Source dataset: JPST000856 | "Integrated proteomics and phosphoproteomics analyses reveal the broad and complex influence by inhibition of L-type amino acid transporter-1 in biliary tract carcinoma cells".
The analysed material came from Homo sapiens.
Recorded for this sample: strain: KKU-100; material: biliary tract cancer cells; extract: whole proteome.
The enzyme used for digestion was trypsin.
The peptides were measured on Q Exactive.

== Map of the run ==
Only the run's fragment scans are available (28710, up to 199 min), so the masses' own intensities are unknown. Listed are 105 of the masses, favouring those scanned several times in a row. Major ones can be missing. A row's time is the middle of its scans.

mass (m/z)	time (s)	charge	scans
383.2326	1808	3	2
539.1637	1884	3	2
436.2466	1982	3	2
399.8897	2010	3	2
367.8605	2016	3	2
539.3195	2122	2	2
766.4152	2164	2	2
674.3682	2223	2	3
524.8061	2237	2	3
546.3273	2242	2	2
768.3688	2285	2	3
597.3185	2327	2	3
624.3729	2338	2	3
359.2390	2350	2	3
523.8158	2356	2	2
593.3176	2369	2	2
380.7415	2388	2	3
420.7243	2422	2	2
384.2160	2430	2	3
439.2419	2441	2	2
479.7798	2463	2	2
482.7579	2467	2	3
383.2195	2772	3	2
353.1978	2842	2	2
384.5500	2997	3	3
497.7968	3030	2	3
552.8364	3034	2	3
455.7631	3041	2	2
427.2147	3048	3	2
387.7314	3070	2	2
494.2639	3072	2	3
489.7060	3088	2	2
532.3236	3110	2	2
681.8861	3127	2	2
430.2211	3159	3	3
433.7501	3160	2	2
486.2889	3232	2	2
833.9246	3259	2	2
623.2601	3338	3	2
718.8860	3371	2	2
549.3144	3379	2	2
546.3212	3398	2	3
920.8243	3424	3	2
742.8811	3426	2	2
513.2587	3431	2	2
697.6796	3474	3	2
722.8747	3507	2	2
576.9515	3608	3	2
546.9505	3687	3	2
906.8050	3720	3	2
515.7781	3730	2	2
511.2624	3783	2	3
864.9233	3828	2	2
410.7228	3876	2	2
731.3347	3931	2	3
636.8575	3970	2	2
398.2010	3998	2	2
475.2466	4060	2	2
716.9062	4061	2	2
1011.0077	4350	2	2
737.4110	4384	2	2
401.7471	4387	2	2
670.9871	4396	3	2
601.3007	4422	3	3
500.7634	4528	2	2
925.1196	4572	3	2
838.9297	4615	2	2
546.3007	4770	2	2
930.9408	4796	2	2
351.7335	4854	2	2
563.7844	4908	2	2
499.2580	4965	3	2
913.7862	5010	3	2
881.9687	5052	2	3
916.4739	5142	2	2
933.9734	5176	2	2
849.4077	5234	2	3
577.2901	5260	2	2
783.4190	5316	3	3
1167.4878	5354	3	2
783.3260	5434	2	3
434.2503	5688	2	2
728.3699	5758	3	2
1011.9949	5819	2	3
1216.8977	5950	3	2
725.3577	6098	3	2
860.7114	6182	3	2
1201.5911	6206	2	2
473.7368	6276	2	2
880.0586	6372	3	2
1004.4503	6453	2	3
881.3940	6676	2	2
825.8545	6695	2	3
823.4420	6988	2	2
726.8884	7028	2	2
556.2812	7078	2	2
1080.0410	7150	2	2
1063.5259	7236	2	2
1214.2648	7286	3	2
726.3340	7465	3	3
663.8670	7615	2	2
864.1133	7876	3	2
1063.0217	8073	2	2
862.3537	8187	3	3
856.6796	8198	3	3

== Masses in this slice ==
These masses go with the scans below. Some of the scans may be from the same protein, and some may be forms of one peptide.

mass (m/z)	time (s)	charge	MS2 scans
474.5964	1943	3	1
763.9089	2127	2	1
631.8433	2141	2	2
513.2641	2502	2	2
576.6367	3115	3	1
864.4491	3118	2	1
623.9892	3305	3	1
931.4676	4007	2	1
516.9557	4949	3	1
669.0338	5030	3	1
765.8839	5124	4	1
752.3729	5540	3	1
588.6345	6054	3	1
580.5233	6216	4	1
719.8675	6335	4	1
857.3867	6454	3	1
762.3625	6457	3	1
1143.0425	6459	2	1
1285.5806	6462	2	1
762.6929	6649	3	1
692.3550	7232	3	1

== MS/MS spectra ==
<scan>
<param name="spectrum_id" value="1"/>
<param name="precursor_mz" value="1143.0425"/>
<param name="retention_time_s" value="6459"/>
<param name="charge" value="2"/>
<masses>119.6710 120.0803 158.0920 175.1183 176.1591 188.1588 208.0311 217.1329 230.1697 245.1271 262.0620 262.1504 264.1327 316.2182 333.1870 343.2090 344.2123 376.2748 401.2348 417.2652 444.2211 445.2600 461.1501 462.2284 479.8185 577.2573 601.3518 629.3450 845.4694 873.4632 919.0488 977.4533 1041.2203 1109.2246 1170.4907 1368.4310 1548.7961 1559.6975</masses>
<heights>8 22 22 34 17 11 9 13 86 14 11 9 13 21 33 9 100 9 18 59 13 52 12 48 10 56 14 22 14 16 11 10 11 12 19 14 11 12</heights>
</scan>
Putative peptide: (tmt)-NTPSPFIETFTEDDEASR - 0.99
Source protein: Glutamate--cysteine ligase catalytic subunit (GCLC, P48506)
What each peak is: 344.2123: b(1), 230.1697: whole tag, 417.2652: a(2), 577.2573: y(5), 445.2600: b(2), 462.2284: y(4), 175.1183: y(1), 333.1870: y(3), 120.0803: immonium F, 629.3450: b(4), 158.0920: y(1)-NH3, 316.2182: a(1), 1170.4907: y(10), 873.4632: b(6), 845.4694: a(6), 601.3518: a(4), 245.1271: y(2)-NH3, 444.2211: y(4)-H2O, 461.1501: internal-TEDD, 262.1504: y(2)

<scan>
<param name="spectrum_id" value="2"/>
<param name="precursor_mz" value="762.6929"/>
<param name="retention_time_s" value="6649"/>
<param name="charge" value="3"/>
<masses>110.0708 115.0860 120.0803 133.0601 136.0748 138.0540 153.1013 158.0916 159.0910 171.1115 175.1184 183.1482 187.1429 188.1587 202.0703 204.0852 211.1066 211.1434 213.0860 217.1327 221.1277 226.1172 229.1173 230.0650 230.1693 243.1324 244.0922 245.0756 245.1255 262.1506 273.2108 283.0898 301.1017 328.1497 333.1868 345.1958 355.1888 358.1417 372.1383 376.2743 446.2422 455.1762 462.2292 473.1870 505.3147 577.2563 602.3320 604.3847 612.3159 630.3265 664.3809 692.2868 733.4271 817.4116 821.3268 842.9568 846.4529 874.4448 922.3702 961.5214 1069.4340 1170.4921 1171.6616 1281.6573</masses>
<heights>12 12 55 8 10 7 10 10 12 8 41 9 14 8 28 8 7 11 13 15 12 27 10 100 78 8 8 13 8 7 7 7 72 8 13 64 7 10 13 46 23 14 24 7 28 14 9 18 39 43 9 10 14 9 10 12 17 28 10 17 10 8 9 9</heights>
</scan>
Relative to scan 1, this peptide measures about 0.99 Da heavier. The peaks in common include scan 1's y(1), y(2), y(3), y(4), y(5) and y(10). Shifted by that mass: that scan's b(1) to 345.1958, b(2) to 446.2422, b(4) to 630.3265, b(6) to 874.4448.
Putative peptide: (tmt)-N(deam)TPSPFIETFTEDDEASR - 0.99
Source protein: Glutamate--cysteine ligase catalytic subunit (GCLC, P48506)
What each peak is: 230.1693: whole tag, 345.1958: b(1), 120.0803: immonium F, 630.3265: b(4), 175.1184: y(1), 612.3159: b(4)-H2O, 874.4448: b(6), 462.2292: y(4), 446.2422: b(2), 846.4529: a(6), 577.2563: y(5), 333.1868: y(3), 692.2868: y(6), 821.3268: y(7), 922.3702: y(8), 1069.4340: y(9), 158.0916: y(1)-NH3, 602.3320: a(4), 1170.4921: y(10), 245.1255: y(2)-NH3, 262.1506: y(2)

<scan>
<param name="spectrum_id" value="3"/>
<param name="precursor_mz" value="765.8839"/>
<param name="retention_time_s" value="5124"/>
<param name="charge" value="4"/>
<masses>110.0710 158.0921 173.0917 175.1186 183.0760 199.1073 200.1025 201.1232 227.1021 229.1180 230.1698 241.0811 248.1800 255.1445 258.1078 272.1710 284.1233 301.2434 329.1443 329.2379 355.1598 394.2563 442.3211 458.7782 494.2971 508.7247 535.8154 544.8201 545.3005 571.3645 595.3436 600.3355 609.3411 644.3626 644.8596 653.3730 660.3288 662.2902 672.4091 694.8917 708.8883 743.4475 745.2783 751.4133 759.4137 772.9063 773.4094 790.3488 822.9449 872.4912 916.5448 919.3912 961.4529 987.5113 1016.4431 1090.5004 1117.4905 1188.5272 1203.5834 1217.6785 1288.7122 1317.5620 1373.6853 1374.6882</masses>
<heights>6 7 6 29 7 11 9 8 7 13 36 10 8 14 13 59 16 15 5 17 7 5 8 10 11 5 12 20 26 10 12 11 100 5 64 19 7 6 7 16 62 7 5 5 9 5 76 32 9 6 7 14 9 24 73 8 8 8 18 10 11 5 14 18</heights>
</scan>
Putative peptide: (tmt)-K(tmt)AEEATEAQEVVEATPEGAC(cam)TEPR - 0.99
Source protein: Surfeit locus protein 6 (SURF6, O75683)
What each peak is: 609.3411: b(7)^2, 773.4094: b(10)^2, 1016.4431: y(9), 644.8596: b(8)^2, 708.8883: b(9)^2, 272.1710: y(2), 230.1698: whole tag, 790.3488: y(7), 175.1186: y(1), 544.8201: b(6)^2, 284.1233: internal-PEG, 255.1445: y(2)-NH3, 919.3912: y(8), 229.1180: internal-EV, 258.1078: internal-QE, 535.8154: b(6)-H2O^2, 494.2971: b(5)^2, 1288.7122: b(8), 199.1073: internal-TP, 600.3355: b(7)-H2O^2, 1217.6785: b(7), 458.7782: b(4)^2, 200.1025: internal-AQ, 822.9449: b(11)^2, 1188.5272: y(11), 1117.4905: y(10), 201.1232: internal-EV-CO, 916.5448: b(4), 158.0921: y(1)-NH3, 227.1021: internal-PE, 355.1598: internal-PEGA, 662.2902: y(5), 173.0917: internal-AT, 329.1443: internal-EAQ, 394.2563: b(3)^2, 1317.5620: y(12), 508.7247: y(9)^2

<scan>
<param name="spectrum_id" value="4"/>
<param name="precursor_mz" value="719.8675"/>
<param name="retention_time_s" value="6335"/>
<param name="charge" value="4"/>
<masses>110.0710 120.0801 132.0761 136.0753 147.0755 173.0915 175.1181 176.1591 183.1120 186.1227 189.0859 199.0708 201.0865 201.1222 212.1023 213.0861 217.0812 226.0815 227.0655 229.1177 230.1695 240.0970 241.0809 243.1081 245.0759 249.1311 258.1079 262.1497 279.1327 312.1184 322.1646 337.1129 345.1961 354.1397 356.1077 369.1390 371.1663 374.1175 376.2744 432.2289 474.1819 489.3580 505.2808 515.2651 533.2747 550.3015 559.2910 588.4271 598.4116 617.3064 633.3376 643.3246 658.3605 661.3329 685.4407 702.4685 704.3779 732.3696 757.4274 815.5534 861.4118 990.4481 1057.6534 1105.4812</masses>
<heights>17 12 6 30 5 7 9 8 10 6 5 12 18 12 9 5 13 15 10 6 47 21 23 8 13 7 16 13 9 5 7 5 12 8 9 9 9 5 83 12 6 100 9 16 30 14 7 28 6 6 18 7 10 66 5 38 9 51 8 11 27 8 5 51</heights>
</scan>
Putative peptide: (tmt)-DSTQAEEDLSEQEQNQLNVLK(tmt) - 0.99
Source protein: Nitric oxide-associated protein 1 (NOA1, Q8NC60)
What each peak is: 489.3580: y(2), 376.2744: y(1), 661.3329: b(4), 1105.4812: b(8), 732.3696: b(5), 230.1695: whole tag, 702.4685: y(4), 533.2747: b(3), 588.4271: y(3), 861.4118: b(6), 240.0970: internal-EQ-H2O, 201.0865: internal-AE, 633.3376: a(4), 515.2651: b(3)-H2O, 258.1079: internal-EQ, 217.0812: internal-SE, 245.0759: internal-ED, 432.2289: b(2), 199.0708: internal-SE-H2O, 201.1222: internal-LS, 345.1961: b(1), 815.5534: y(5), 227.0655: internal-ED-H2O, 183.1120: internal-LS-H2O, 356.1077: internal-EED-H2O, 505.2808: a(3), 704.3779: a(5), 371.1663: internal-QNQ, 243.1081: internal-QN, 990.4481: b(7), 643.3246: b(4)-H2O, 173.0915: internal-AE-CO, 474.1819: internal-SEQE, 229.1177: internal-DL, 685.4407: y(4)-NH3, 1057.6534: y(7), 189.0859: internal-ST, 374.1175: internal-EED

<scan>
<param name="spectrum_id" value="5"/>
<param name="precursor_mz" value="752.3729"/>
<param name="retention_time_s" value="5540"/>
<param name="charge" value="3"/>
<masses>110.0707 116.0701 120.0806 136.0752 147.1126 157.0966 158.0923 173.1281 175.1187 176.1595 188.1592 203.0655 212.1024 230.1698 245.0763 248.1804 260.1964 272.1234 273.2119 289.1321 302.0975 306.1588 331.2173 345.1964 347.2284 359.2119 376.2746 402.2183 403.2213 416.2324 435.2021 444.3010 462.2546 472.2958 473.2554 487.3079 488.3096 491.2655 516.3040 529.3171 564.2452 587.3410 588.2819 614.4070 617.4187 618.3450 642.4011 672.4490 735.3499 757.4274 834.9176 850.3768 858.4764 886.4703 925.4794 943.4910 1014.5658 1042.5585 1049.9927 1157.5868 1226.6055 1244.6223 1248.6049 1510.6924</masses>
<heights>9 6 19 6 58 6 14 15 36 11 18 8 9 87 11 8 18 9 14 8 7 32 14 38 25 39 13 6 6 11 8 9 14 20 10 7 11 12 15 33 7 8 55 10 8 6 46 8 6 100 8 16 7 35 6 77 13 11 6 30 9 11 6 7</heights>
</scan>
Putative peptide: (tmt)-DAGN(deam)FDQNK(tmt)LEEEMR - 0.99
Source protein: Probable ATP-dependent RNA helicase DDX46 (DDX46, Q7L014)
What each peak is: 230.1698: whole tag, 588.2819: b(4), 345.1964: b(1), 175.1187: y(1), 306.1588: y(2), 120.0806: immonium F, 850.3768: b(6), 158.0923: y(1)-NH3, 416.2324: b(2), 473.2554: b(3), 435.2021: y(3), 289.1321: y(2)-NH3, 564.2452: y(4), 735.3499: b(5)

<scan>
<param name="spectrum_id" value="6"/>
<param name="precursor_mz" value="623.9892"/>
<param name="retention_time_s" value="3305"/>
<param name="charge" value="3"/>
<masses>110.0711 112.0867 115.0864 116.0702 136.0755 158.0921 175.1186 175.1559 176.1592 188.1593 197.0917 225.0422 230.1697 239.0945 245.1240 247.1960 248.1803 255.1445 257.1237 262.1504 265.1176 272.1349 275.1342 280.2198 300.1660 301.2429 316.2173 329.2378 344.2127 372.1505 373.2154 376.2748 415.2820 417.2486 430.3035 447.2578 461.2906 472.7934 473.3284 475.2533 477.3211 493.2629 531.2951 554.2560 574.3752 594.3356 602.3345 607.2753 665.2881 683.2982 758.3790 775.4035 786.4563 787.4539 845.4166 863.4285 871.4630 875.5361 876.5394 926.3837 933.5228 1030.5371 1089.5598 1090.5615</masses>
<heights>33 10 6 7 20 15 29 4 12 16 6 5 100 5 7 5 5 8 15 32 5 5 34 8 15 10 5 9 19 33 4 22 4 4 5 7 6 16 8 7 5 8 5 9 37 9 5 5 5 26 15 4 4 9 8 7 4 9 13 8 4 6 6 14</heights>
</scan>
Putative peptide: (tmt)-K(tmt)LEDQN(deam)EYESR - 0.95
Source protein: Oxysterol-binding protein-related protein 9 (OSBPL9, Q96SU4)
What each peak is: 230.1697: whole tag, 262.1504: y(2), 175.1186: y(1), 683.2982: y(5), 136.0755: immonium Y, 472.7934: b(4)^2, 158.0921: y(1)-NH3, 112.0867: immonium R-NH3, 554.2560: y(4), 594.3356: b(6)^2, 926.3837: y(7), 245.1240: y(2)-NH3, 665.2881: y(5)-H2O, 415.2820: b(3)^2

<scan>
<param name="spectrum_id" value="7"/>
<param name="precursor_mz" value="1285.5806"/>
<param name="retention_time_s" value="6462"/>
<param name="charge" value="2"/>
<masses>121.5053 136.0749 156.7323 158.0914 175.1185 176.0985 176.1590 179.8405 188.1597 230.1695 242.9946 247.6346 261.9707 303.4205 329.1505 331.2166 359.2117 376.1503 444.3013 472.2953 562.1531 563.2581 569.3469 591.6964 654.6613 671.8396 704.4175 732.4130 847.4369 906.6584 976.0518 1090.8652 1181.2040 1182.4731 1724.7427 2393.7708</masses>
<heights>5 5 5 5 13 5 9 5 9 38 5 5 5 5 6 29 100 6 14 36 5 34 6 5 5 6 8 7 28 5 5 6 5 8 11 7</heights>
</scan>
Putative peptide: (tmt)-ELPYDPVDTEGFGEGGDMQER - 0.90
Source protein: Nitric oxide-associated protein 1 (NOA1, Q8NC60)
What each peak is: 359.2117: b(1), 230.1695: whole tag, 472.2953: b(2), 563.2581: y(4), 331.2166: a(1), 847.4369: b(5), 444.3013: a(2), 175.1185: y(1), 704.4175: a(4), 1182.4731: y(11), 732.4130: b(4), 376.1503: internal-PYD, 569.3469: b(3), 158.0914: y(1)-NH3, 136.0749: immonium Y

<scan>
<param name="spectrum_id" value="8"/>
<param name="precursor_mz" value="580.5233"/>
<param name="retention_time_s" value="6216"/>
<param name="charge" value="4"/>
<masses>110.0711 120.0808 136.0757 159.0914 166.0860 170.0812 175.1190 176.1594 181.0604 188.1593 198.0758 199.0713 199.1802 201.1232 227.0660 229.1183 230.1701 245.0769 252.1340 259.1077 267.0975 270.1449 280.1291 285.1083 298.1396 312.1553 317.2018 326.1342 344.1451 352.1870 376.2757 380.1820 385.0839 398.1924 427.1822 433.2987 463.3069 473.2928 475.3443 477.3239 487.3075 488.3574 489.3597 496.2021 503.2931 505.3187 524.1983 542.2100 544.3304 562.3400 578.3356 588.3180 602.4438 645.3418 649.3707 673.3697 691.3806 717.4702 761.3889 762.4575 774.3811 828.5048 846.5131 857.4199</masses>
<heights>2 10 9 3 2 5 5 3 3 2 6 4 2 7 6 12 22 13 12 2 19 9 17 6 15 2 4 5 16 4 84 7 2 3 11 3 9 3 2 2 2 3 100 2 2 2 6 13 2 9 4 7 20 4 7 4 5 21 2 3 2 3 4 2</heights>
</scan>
Putative peptide: unassigned

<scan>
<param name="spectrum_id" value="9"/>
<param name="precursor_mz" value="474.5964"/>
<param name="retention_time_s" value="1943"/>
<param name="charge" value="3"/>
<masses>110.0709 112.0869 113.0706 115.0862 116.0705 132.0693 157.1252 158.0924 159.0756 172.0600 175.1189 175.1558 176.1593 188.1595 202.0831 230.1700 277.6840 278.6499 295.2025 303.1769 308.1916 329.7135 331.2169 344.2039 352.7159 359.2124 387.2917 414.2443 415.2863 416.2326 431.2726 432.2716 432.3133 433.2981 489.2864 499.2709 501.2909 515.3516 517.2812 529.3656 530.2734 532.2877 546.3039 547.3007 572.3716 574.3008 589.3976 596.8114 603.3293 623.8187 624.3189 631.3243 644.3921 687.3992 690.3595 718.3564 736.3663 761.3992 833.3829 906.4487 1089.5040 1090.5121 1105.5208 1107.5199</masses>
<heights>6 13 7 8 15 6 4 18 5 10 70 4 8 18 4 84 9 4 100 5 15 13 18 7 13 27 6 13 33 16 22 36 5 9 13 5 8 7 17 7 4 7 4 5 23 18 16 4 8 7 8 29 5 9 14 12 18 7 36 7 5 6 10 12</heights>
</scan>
Putative peptide: (tmt)-EGTGGSN(deam)GK(tmt)R - 0.99
Source protein: ATP-dependent RNA helicase DDX42 (DDX42, Q86XP3)
What each peak is: 295.2025: y(3)^2, 230.1700: whole tag, 175.1189: y(1), 833.3829: b(7), 415.2863: internal-GK(tmt), 631.3243: b(5), 359.2124: b(1), 572.3716: y(3)-NH3, 331.2169: a(1), 158.0924: y(1)-NH3, 574.3008: b(4), 517.2812: b(3), 416.2326: b(2), 589.3976: y(3), 690.3595: a(6), 112.0869: immonium R-NH3, 489.2864: a(3), 352.7159: y(4)^2, 718.3564: b(6), 687.3992: y(4)-NH3, 603.3293: a(5), 344.2039: y(4)-NH3^2, 515.3516: y(2)-NH3, 532.2877: y(9)^2, 387.2917: internal-GK(tmt)-CO, 499.2709: b(3)-H2O, 159.0756: internal-GT, 546.3039: a(4), 202.0831: internal-GGS

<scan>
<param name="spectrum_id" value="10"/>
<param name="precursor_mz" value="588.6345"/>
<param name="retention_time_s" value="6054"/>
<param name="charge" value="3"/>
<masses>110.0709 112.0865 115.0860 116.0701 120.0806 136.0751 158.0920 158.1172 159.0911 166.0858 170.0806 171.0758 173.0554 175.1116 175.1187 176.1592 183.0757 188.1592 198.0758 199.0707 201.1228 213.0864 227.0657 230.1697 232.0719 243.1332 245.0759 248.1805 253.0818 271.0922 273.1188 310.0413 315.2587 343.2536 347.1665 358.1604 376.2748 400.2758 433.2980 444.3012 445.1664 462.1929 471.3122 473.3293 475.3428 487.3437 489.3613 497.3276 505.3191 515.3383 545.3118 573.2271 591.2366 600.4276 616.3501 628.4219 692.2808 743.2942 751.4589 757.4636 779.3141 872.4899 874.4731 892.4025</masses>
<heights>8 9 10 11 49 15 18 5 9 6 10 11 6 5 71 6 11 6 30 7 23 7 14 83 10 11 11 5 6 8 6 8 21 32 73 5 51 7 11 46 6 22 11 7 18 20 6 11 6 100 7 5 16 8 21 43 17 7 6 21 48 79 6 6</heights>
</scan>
Putative peptide: (tmt)-ITALEDISTEDGDR - 0.99
Source protein: Centromere/kinetochore protein zw10 homolog (ZW10, O43264)
What each peak is: 515.3383: b(3), 230.1697: whole tag, 872.4899: b(6), 347.1665: y(3), 175.1187: y(1), 779.3141: y(7), 444.3012: b(2), 628.4219: b(4), 343.2536: b(1), 201.1228: internal-IS, 462.1929: y(4), 315.2587: a(1), 757.4636: b(5), 487.3437: a(3), 158.0920: y(1)-NH3, 692.2808: y(6), 591.2366: y(5), 227.0657: internal-ED-H2O, 245.0759: internal-ED, 243.1332: internal-LE, 497.3276: b(3)-H2O, 112.0865: immonium R-NH3, 600.4276: a(4), 273.1188: y(2)-NH3, 445.1664: y(4)-NH3, 892.4025: y(8), 173.0554: internal-DG, 573.2271: y(5)-H2O, 358.1604: internal-LED

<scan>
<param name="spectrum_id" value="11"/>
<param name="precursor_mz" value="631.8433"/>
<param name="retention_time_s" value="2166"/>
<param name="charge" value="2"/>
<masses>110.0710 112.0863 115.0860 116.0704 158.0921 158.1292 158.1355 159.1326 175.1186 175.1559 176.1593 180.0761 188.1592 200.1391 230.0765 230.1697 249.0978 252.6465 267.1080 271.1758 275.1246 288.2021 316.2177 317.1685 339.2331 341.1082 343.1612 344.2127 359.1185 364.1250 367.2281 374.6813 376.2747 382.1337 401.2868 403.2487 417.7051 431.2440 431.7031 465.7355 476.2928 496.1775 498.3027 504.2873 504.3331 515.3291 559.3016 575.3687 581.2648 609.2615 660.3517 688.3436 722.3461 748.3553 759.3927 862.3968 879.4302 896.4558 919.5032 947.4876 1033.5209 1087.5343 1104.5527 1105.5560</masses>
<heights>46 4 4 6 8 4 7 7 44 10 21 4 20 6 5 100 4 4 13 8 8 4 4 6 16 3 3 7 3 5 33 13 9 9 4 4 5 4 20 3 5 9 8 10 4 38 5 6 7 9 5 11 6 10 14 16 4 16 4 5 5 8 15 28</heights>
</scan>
Putative peptide: (tmt)-HHEDNLLR - 0.99
Source protein: U5 small nuclear ribonucleoprotein 200 kDa helicase (SNRNP200, O75643)
What each peak is: 230.1697: whole tag, 110.0710: immonium H, 175.1186: y(1), 515.3291: y(4), 367.2281: b(1), 431.7031: b(5)^2, 339.2331: a(1), 862.3968: b(5), 896.4558: y(7), 759.3927: y(6), 267.1080: internal-HE, 374.6813: b(4)^2, 748.3553: b(4), 504.2873: b(2), 496.1775: internal-HEDN, 382.1337: internal-HED, 158.0921: y(1)-NH3, 271.1758: y(2)-NH3, 498.3027: y(4)-NH3, 230.0765: internal-DN, 476.2928: a(2), 364.1250: internal-HED-H2O, 879.4302: y(7)-NH3, 249.0978: internal-HE-H2O, 288.2021: y(2), 401.2868: y(3), 112.0863: immonium R-NH3, 341.1082: internal-EDN-H2O, 343.1612: internal-DNL, 359.1185: internal-EDN
Probable co-eluting peptide: (tmt)-NSQEAQK(tmt)/2 at m/z 631.86, with 376.2747: y(1), 431.2440: b(2), 504.3331: y(2), 559.3016: b(3), 575.3687: y(3), 688.3436: b(4), 919.5032: y(6)

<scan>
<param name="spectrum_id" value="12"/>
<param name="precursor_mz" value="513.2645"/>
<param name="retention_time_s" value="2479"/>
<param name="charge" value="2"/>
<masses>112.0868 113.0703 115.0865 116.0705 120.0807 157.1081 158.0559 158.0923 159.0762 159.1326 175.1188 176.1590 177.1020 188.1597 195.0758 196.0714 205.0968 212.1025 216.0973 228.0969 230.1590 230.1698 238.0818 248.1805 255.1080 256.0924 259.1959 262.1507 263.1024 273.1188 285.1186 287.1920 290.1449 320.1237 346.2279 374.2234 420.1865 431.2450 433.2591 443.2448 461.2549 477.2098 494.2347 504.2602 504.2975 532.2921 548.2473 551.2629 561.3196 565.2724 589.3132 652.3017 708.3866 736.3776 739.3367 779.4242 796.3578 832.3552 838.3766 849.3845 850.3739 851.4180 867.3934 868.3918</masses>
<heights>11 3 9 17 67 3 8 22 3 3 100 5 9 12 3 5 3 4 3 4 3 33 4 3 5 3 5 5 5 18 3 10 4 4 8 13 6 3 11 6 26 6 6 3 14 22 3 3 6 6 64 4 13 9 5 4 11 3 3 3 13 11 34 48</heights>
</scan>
Putative peptide: (tmt)-GSSAGFDR - 0.99
Source protein: Proteasome subunit alpha type-6 (PSMA6, P60900)
What each peak is: 175.1188: y(1), 120.0807: immonium F, 589.3132: b(5), 230.1698: whole tag, 461.2549: b(3), 158.0923: y(1)-NH3, 532.2921: b(4), 273.1188: y(2)-NH3, 504.2975: a(4), 708.3866: a(6), 374.2234: b(2), 433.2591: a(3), 112.0868: immonium R-NH3, 287.1920: b(1), 177.1020: internal-GF-CO, 736.3776: b(6), 346.2279: a(2), 561.3196: a(5), 494.2347: y(4), 565.2724: y(5), 443.2448: b(3)-H2O, 420.1865: y(3)-NH3, 477.2098: y(4)-NH3, 263.1024: internal-FD, 739.3367: y(7), 259.1959: a(1), 320.1237: internal-GFD, 290.1449: y(2), 652.3017: y(6), 504.2602: precursor-H2O^2, 548.2473: y(5)-NH3, 159.0762: internal-SA, 205.0968: internal-GF, 157.1081: y(1)-H2O, 216.0973: internal-SAG

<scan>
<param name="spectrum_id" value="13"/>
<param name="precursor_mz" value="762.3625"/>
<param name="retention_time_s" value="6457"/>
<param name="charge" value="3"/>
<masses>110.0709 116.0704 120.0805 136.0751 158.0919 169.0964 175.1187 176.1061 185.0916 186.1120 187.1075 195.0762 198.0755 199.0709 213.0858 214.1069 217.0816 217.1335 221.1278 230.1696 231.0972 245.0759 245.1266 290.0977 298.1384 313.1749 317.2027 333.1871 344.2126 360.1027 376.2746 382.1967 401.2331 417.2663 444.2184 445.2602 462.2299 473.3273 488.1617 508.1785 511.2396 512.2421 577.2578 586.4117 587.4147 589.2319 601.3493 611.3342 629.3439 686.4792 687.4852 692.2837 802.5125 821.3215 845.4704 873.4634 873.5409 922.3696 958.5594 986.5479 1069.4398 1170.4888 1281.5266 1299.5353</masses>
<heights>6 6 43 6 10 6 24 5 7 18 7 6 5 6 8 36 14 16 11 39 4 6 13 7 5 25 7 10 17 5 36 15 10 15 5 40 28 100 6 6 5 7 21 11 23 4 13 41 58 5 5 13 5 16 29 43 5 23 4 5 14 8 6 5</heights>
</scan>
The same neutral mass as scan 1, at another charge and at about the same time. The peaks in common include scan 1's b(2), b(4), b(6), y(1), y(3), y(4), y(5) and y(10).
Putative peptide: (tmt)-NTPSPFIETFTEDDEASR - 0.99
Source protein: Glutamate--cysteine ligase catalytic subunit (GCLC, P48506)
What each peak is: 629.3439: b(4), 120.0805: immonium F, 873.4634: b(6), 611.3342: b(4)-H2O, 445.2602: b(2), 230.1696: whole tag, 845.4704: a(6), 462.2299: y(4), 175.1187: y(1), 922.3696: y(8), 577.2578: y(5), 344.2126: b(1), 821.3215: y(7), 417.2663: a(2), 1069.4398: y(9), 217.0816: internal-ED-CO, 245.1266: y(2)-NH3, 601.3493: a(4), 692.2837: y(6), 333.1871: y(3), 158.0919: y(1)-NH3, 213.0858: internal-ET-H2O, 1170.4888: y(10), 185.0916: internal-PS, 245.0759: internal-ED, 1281.5266: y(11)-H2O, 986.5479: b(7), 444.2184: y(4)-H2O, 360.1027: internal-EDD, 1299.5353: y(11), 231.0972: internal-ET, 958.5594: a(7)

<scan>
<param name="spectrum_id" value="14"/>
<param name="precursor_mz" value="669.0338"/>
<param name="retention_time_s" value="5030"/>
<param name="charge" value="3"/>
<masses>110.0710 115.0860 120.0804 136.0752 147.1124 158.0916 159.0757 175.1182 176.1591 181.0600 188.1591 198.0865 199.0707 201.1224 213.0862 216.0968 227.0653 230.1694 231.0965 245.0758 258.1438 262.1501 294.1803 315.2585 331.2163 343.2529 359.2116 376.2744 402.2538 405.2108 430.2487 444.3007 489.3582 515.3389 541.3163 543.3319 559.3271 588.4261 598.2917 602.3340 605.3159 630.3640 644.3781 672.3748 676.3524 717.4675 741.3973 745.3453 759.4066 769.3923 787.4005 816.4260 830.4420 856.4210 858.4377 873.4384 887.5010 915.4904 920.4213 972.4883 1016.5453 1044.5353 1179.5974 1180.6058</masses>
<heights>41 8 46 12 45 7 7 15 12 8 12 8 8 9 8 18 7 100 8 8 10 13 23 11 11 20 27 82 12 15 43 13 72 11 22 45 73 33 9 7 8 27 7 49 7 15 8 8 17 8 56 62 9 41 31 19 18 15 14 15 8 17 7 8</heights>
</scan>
Putative peptide: (tmt)-EALEN(deam)ANTNTEVLK(tmt) - 0.99
Source protein: Charged multivesicular body protein 4b (CHMP4B, Q9H444)
What each peak is: 230.1694: whole tag, 376.2744: y(1), 489.3582: y(2), 787.4005: b(5), 672.3748: b(4), 543.3319: b(3), 430.2487: b(2), 588.4261: y(3), 858.4377: b(6), 359.2116: b(1), 759.4066: a(5), 972.4883: b(7), 717.4675: y(4), 402.2538: a(2), 331.2163: a(1), 515.3389: a(3), 830.4420: a(6), 769.3923: b(5)-H2O, 644.3781: a(4)

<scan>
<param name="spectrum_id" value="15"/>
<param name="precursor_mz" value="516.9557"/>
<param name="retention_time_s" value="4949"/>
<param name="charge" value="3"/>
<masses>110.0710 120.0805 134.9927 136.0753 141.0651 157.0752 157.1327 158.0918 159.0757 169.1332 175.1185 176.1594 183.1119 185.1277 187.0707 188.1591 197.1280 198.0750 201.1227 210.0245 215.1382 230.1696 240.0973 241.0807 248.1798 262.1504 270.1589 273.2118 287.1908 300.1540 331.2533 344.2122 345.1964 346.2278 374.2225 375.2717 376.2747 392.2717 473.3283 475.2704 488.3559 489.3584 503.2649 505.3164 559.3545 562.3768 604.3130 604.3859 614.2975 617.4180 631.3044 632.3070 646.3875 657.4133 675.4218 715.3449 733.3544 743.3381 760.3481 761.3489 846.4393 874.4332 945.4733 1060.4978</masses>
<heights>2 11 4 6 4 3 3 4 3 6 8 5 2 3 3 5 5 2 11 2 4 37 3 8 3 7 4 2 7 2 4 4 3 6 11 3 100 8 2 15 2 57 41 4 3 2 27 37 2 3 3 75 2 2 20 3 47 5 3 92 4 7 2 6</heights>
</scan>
Putative peptide: (tmt)-GSEEELADIK(tmt) - 0.99
Source protein: DnaJ homolog subfamily C member 9 (DNAJC9, Q8WXX5)
What each peak is: 376.2747: y(1), 761.3489: b(5), 632.3070: b(4), 489.3584: y(2), 733.3544: a(5), 503.2649: b(3), 604.3859: y(3), 230.1696: whole tag, 604.3130: a(4), 675.4218: y(4), 475.2704: a(3), 374.2225: b(2), 874.4332: b(6), 287.1908: b(1), 346.2278: a(2), 1060.4978: b(8), 743.3381: b(5)-H2O, 846.4393: a(6), 157.1327: internal-LA-CO, 187.0707: internal-AD, 185.1277: internal-LA, 159.0757: internal-AD-CO, 614.2975: b(4)-H2O, 945.4733: b(7), 300.1540: internal-LAD, 657.4133: y(4)-H2O

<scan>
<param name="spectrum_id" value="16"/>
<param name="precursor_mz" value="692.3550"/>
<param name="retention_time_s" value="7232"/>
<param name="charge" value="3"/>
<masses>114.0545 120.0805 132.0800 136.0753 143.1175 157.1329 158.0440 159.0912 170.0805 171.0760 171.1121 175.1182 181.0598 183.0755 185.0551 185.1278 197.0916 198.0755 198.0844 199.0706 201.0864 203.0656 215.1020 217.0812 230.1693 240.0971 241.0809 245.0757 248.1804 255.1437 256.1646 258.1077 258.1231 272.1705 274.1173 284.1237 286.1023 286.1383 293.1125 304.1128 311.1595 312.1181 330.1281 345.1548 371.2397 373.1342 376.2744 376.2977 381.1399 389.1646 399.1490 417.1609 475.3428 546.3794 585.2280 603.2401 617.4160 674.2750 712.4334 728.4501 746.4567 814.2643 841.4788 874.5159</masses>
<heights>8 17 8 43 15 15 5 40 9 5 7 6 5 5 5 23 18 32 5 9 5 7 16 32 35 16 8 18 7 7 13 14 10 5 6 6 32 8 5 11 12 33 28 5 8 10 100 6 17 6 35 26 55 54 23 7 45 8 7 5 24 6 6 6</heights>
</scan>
Putative peptide: (ac)-ATDSWALAVDEQEAAVK(tmt) - 0.99
Source protein: ATP-dependent RNA helicase DDX19A (DDX19A, Q9NUU7)
What each peak is: 376.2744: y(1), 475.3428: y(2), 546.3794: y(3), 617.4160: y(4), 159.0912: immonium W, 230.1693: whole tag, 399.1490: b(4)-H2O, 312.1181: b(3)-H2O, 217.0812: internal-TD, 286.1023: internal-TDS-H2O, 330.1281: b(3), 417.1609: b(4), 746.4567: y(5), 185.1278: internal-AL, 585.2280: b(5)-H2O, 245.0757: internal-DE, 197.0916: b(2)-H2O, 215.1020: b(2), 240.0971: internal-EQ-H2O, 157.1329: internal-AL-CO, 143.1175: internal-AV-CO, 258.1077: internal-EQ, 256.1646: internal-ALA, 304.1128: internal-TDS, 258.1231: internal-WA, 373.1342: internal-DEQ, 199.0706: internal-TD-H2O, 114.0545: b(1), 286.1383: internal-AVD, 674.2750: b(6), 203.0656: internal-DS, 171.1121: internal-AV, 603.2401: b(5), 274.1173: internal-SW, 389.1646: a(4), 874.5159: y(6), 185.0551: internal-DS-H2O, 201.0864: internal-EA, 728.4501: y(5)-H2O, 345.1548: internal-SWA, 183.0755: internal-EA-H2O

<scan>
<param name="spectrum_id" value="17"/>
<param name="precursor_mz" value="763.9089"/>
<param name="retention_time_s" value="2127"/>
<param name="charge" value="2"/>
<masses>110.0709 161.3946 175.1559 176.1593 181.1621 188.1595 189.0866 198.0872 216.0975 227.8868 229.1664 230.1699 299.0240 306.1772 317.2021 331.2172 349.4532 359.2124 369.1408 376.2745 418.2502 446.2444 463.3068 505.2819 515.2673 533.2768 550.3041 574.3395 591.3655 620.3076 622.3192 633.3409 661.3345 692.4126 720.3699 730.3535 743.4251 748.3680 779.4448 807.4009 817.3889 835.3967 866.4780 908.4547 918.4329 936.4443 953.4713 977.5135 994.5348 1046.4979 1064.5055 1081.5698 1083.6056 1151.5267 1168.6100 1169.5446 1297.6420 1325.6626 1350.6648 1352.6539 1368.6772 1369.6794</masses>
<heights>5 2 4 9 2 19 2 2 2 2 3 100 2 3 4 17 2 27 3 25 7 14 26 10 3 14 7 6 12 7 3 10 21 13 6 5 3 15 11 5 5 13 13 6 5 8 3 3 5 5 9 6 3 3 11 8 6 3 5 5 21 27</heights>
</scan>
Putative peptide: (tmt)-ESSQSSTQSK(tmt) - 0.99
Source protein: DNA/RNA-binding protein KIN17 (KIN, O60870)
What each peak is: 230.1699: whole tag, 359.2124: b(1), 463.3068: y(2), 376.2745: y(1), 661.3345: b(4), 331.2172: a(1), 748.3680: b(5), 533.2768: b(3), 446.2444: b(2), 692.4126: y(4), 835.3967: b(6), 866.4780: y(6), 591.3655: y(3), 779.4448: y(5), 633.3409: a(4), 505.2819: a(3), 1064.5055: b(8), 936.4443: b(7), 418.2502: a(2), 908.4547: a(7), 574.3395: y(3)-NH3, 720.3699: a(5), 1081.5698: y(8), 807.4009: a(6), 1046.4979: b(8)-H2O, 994.5348: y(7), 817.3889: b(6)-H2O, 730.3535: b(5)-H2O, 918.4329: b(7)-H2O, 515.2673: b(3)-H2O, 1151.5267: b(9), 977.5135: y(7)-NH3, 216.0975: internal-SQ, 189.0866: internal-ST, 198.0872: internal-SQ-H2O

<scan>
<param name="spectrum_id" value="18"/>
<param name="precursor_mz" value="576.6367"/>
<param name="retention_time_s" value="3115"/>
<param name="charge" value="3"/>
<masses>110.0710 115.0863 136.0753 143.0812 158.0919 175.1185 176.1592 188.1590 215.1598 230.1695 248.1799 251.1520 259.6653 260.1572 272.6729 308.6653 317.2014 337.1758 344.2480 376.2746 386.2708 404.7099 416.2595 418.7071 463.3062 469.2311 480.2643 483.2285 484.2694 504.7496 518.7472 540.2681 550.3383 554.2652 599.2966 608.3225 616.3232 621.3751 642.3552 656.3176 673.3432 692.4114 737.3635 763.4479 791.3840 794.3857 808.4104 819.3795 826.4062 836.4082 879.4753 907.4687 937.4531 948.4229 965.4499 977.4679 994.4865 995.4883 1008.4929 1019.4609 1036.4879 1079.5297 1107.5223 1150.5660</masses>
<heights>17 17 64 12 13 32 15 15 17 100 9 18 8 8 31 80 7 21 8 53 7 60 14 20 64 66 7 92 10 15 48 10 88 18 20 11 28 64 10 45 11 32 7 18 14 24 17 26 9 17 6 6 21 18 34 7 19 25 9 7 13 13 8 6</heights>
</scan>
Putative peptide: (tmt)-RDDGYEAAASSK(tmt) - 0.99
Source protein: U4/U6.U5 tri-snRNP-associated protein 1 (SART1, O43290)
What each peak is: 230.1695: whole tag, 483.2285: b(6)^2, 550.3383: y(3), 308.6653: b(3)^2, 463.3062: y(2), 621.3751: y(4), 136.0753: immonium Y, 376.2746: y(1), 518.7472: b(7)^2, 656.3176: b(4)-NH3, 965.4499: b(6), 692.4114: y(5), 616.3232: b(3), 819.3795: b(5)-NH3, 937.4531: a(6), 337.1758: b(4)^2, 418.7071: b(5)^2, 599.2966: b(3)-NH3, 554.2652: b(8)^2, 251.1520: b(2)^2, 763.4479: y(6), 948.4229: b(6)-NH3, 115.0863: internal-AA-CO, 836.4082: b(5), 808.4104: a(5), 1036.4879: b(7), 1079.5297: a(8), 143.0812: internal-AA, 673.3432: b(4), 484.2694: b(2)-NH3, 1008.4929: a(7), 1107.5223: b(8), 386.2708: b(1), 1019.4609: b(7)-NH3

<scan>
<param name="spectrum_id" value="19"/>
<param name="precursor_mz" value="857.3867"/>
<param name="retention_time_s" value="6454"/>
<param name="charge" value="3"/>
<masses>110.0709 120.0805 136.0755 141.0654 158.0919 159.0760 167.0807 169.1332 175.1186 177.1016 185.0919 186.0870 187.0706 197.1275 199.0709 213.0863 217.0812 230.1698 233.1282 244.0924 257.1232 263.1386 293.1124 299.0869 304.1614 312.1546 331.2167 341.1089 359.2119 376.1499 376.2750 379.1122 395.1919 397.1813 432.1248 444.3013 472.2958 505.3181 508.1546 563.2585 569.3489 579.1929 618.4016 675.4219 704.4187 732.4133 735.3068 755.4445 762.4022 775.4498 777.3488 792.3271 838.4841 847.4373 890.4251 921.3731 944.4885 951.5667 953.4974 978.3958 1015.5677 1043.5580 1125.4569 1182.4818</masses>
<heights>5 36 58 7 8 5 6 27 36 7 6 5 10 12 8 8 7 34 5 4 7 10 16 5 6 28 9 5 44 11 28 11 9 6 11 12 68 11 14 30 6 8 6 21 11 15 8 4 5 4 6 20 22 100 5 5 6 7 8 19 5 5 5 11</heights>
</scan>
The same neutral mass as scan 7, at another charge and at about the same time. Shared peaks include that scan's b(1), b(2), b(3), b(4), b(5), y(1), y(4) and y(11).
Putative peptide: (tmt)-ELPYDPVDTEGFGEGGDMQER - 0.99
Source protein: Nitric oxide-associated protein 1 (NOA1, Q8NC60)
What each peak is: 847.4373: b(5), 472.2958: b(2), 136.0755: immonium Y, 359.2119: b(1), 175.1186: y(1), 120.0805: immonium F, 230.1698: whole tag, 563.2585: y(4), 312.1546: internal-DPV, 169.1332: internal-PV-CO, 792.3271: y(7), 978.3958: y(9), 732.4133: b(4), 444.3013: a(2), 197.1275: internal-PV, 704.4187: a(4), 1182.4818: y(11), 376.1499: internal-PYD, 187.0706: internal-EG, 331.2167: a(1), 158.0919: y(1)-NH3, 199.0709: internal-DT-H2O, 735.3068: y(6), 213.0863: internal-DP, 217.0812: internal-DT, 944.4885: b(6), 569.3489: b(3), 304.1614: y(2), 185.0919: internal-DP-CO, 1043.5580: b(7), 921.3731: y(8), 159.0760: internal-EG-CO, 1125.4569: y(10), 1015.5677: a(7), 244.0924: internal-GEG

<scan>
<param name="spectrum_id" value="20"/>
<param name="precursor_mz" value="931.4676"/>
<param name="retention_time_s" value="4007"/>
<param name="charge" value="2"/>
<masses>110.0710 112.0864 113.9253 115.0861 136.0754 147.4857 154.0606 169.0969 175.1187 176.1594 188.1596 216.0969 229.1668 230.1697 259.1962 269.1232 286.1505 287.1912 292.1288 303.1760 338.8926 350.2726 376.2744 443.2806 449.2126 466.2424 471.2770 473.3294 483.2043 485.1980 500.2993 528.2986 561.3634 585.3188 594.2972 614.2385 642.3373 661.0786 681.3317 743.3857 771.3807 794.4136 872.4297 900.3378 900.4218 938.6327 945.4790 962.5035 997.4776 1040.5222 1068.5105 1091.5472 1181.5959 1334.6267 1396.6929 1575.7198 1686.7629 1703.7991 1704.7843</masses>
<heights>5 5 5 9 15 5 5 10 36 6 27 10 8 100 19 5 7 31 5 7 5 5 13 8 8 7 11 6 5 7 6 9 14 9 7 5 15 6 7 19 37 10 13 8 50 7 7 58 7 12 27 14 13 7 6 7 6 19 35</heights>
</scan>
Putative peptide: (tmt)-GPSGGGEEPALSQYQR - 0.99
Source protein: Nuclear pore complex protein Nup88 (NUP88, Q99567)
What each peak is: 230.1697: whole tag, 962.5035: y(8), 900.4218: b(8), 771.3807: b(7), 175.1187: y(1), 287.1912: b(1), 1068.5105: b(10), 743.3857: a(7), 259.1962: a(1), 642.3373: b(6), 136.0754: immonium Y, 1091.5472: y(9), 872.4297: a(8), 1181.5959: b(11), 1040.5222: a(10), 471.2770: b(3), 794.4136: y(6), 216.0969: internal-SQ, 169.0969: internal-PA, 585.3188: b(5), 528.2986: b(4), 443.2806: a(3), 449.2126: y(3)-NH3, 594.2972: y(4), 1575.7198: y(15), 286.1505: y(2)-NH3, 303.1760: y(2), 1334.6267: y(12), 485.1980: internal-PSGGGE, 997.4776: b(9), 466.2424: y(3), 945.4790: y(8)-NH3, 681.3317: y(5), 1396.6929: b(13), 500.2993: a(4), 112.0864: immonium R-NH3, 292.1288: internal-QY

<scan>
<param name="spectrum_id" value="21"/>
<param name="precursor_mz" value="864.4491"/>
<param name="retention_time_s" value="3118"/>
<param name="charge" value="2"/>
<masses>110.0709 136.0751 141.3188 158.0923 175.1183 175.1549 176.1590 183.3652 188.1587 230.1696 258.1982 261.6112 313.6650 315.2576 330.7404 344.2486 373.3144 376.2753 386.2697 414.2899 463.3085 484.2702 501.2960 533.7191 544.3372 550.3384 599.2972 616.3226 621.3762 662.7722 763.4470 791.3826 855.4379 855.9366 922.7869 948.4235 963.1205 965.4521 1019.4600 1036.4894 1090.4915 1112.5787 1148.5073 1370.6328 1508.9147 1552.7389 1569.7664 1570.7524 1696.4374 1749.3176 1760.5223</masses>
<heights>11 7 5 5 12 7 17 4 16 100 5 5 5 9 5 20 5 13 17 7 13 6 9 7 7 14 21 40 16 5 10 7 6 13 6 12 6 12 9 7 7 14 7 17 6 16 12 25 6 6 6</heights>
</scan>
The same neutral mass as scan 18, at another charge and at about the same time. Recurring here: that scan's b(3), b(6), b(7), y(1), y(2), y(3), y(4) and y(6).
Putative peptide: (tmt)-RDDGYEAAASSK(tmt) - 0.99
Source protein: U4/U6.U5 tri-snRNP-associated protein 1 (SART1, O43290)
What each peak is: 230.1696: whole tag, 616.3226: b(3), 599.2972: b(3)-NH3, 386.2697: b(1), 621.3762: y(4), 550.3384: y(3), 1112.5787: y(9), 463.3085: y(2), 376.2753: y(1), 855.9366: precursor-NH3^2, 948.4235: b(6)-NH3, 965.4521: b(6), 763.4470: y(6), 501.2960: b(2), 1019.4600: b(7)-NH3, 1090.4915: b(8)-NH3, 1036.4894: b(7), 136.0751: immonium Y, 855.4379: precursor-H2O^2, 484.2702: b(2)-NH3

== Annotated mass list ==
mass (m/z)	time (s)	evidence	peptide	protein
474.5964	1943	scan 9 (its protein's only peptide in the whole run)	(tmt)-EGTGGSN(deam)GK(tmt)R	DDX42 (rests on one peptide)
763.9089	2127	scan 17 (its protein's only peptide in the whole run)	(tmt)-ESSQSSTQSK(tmt)	KIN (rests on one peptide)
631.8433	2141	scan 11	(tmt)-HHEDNLLR	SNRNP200
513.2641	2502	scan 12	(tmt)-GSSAGFDR	PSMA6
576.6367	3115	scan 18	(tmt)-RDDGYEAAASSK(tmt)	SART1
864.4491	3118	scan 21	(tmt)-RDDGYEAAASSK(tmt)	SART1
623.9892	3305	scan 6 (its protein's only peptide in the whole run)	(tmt)-K(tmt)LEDQN(deam)EYESR	OSBPL9 (rests on one peptide)
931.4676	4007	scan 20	(tmt)-GPSGGGEEPALSQYQR	NUP88
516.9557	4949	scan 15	(tmt)-GSEEELADIK(tmt)	DNAJC9
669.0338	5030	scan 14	(tmt)-EALEN(deam)ANTNTEVLK(tmt)	CHMP4B
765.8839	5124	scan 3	(tmt)-K(tmt)AEEATEAQEVVEATPEGAC(cam)TEPR	SURF6
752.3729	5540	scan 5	(tmt)-DAGN(deam)FDQNK(tmt)LEEEMR	DDX46
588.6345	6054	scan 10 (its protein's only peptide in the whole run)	(tmt)-ITALEDISTEDGDR	ZW10 (rests on one peptide)
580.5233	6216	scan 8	no label	-
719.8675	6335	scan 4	(tmt)-DSTQAEEDLSEQEQNQLNVLK(tmt)	NOA1
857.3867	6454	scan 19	(tmt)-ELPYDPVDTEGFGEGGDMQER	NOA1
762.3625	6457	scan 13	(tmt)-NTPSPFIETFTEDDEASR	GCLC
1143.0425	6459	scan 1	(tmt)-NTPSPFIETFTEDDEASR	GCLC
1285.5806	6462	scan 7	(tmt)-ELPYDPVDTEGFGEGGDMQER	NOA1
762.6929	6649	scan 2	(tmt)-N(deam)TPSPFIETFTEDDEASR	GCLC
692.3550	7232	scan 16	(ac)-ATDSWALAVDEQEAAVK(tmt)	DDX19A

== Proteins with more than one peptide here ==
- Scans 4, 7 and 19: 2 peptides of Nitric oxide-associated protein 1 (NOA1, Q8NC60). These scans cover residues 51-71 and 410-430 of its 698 residues.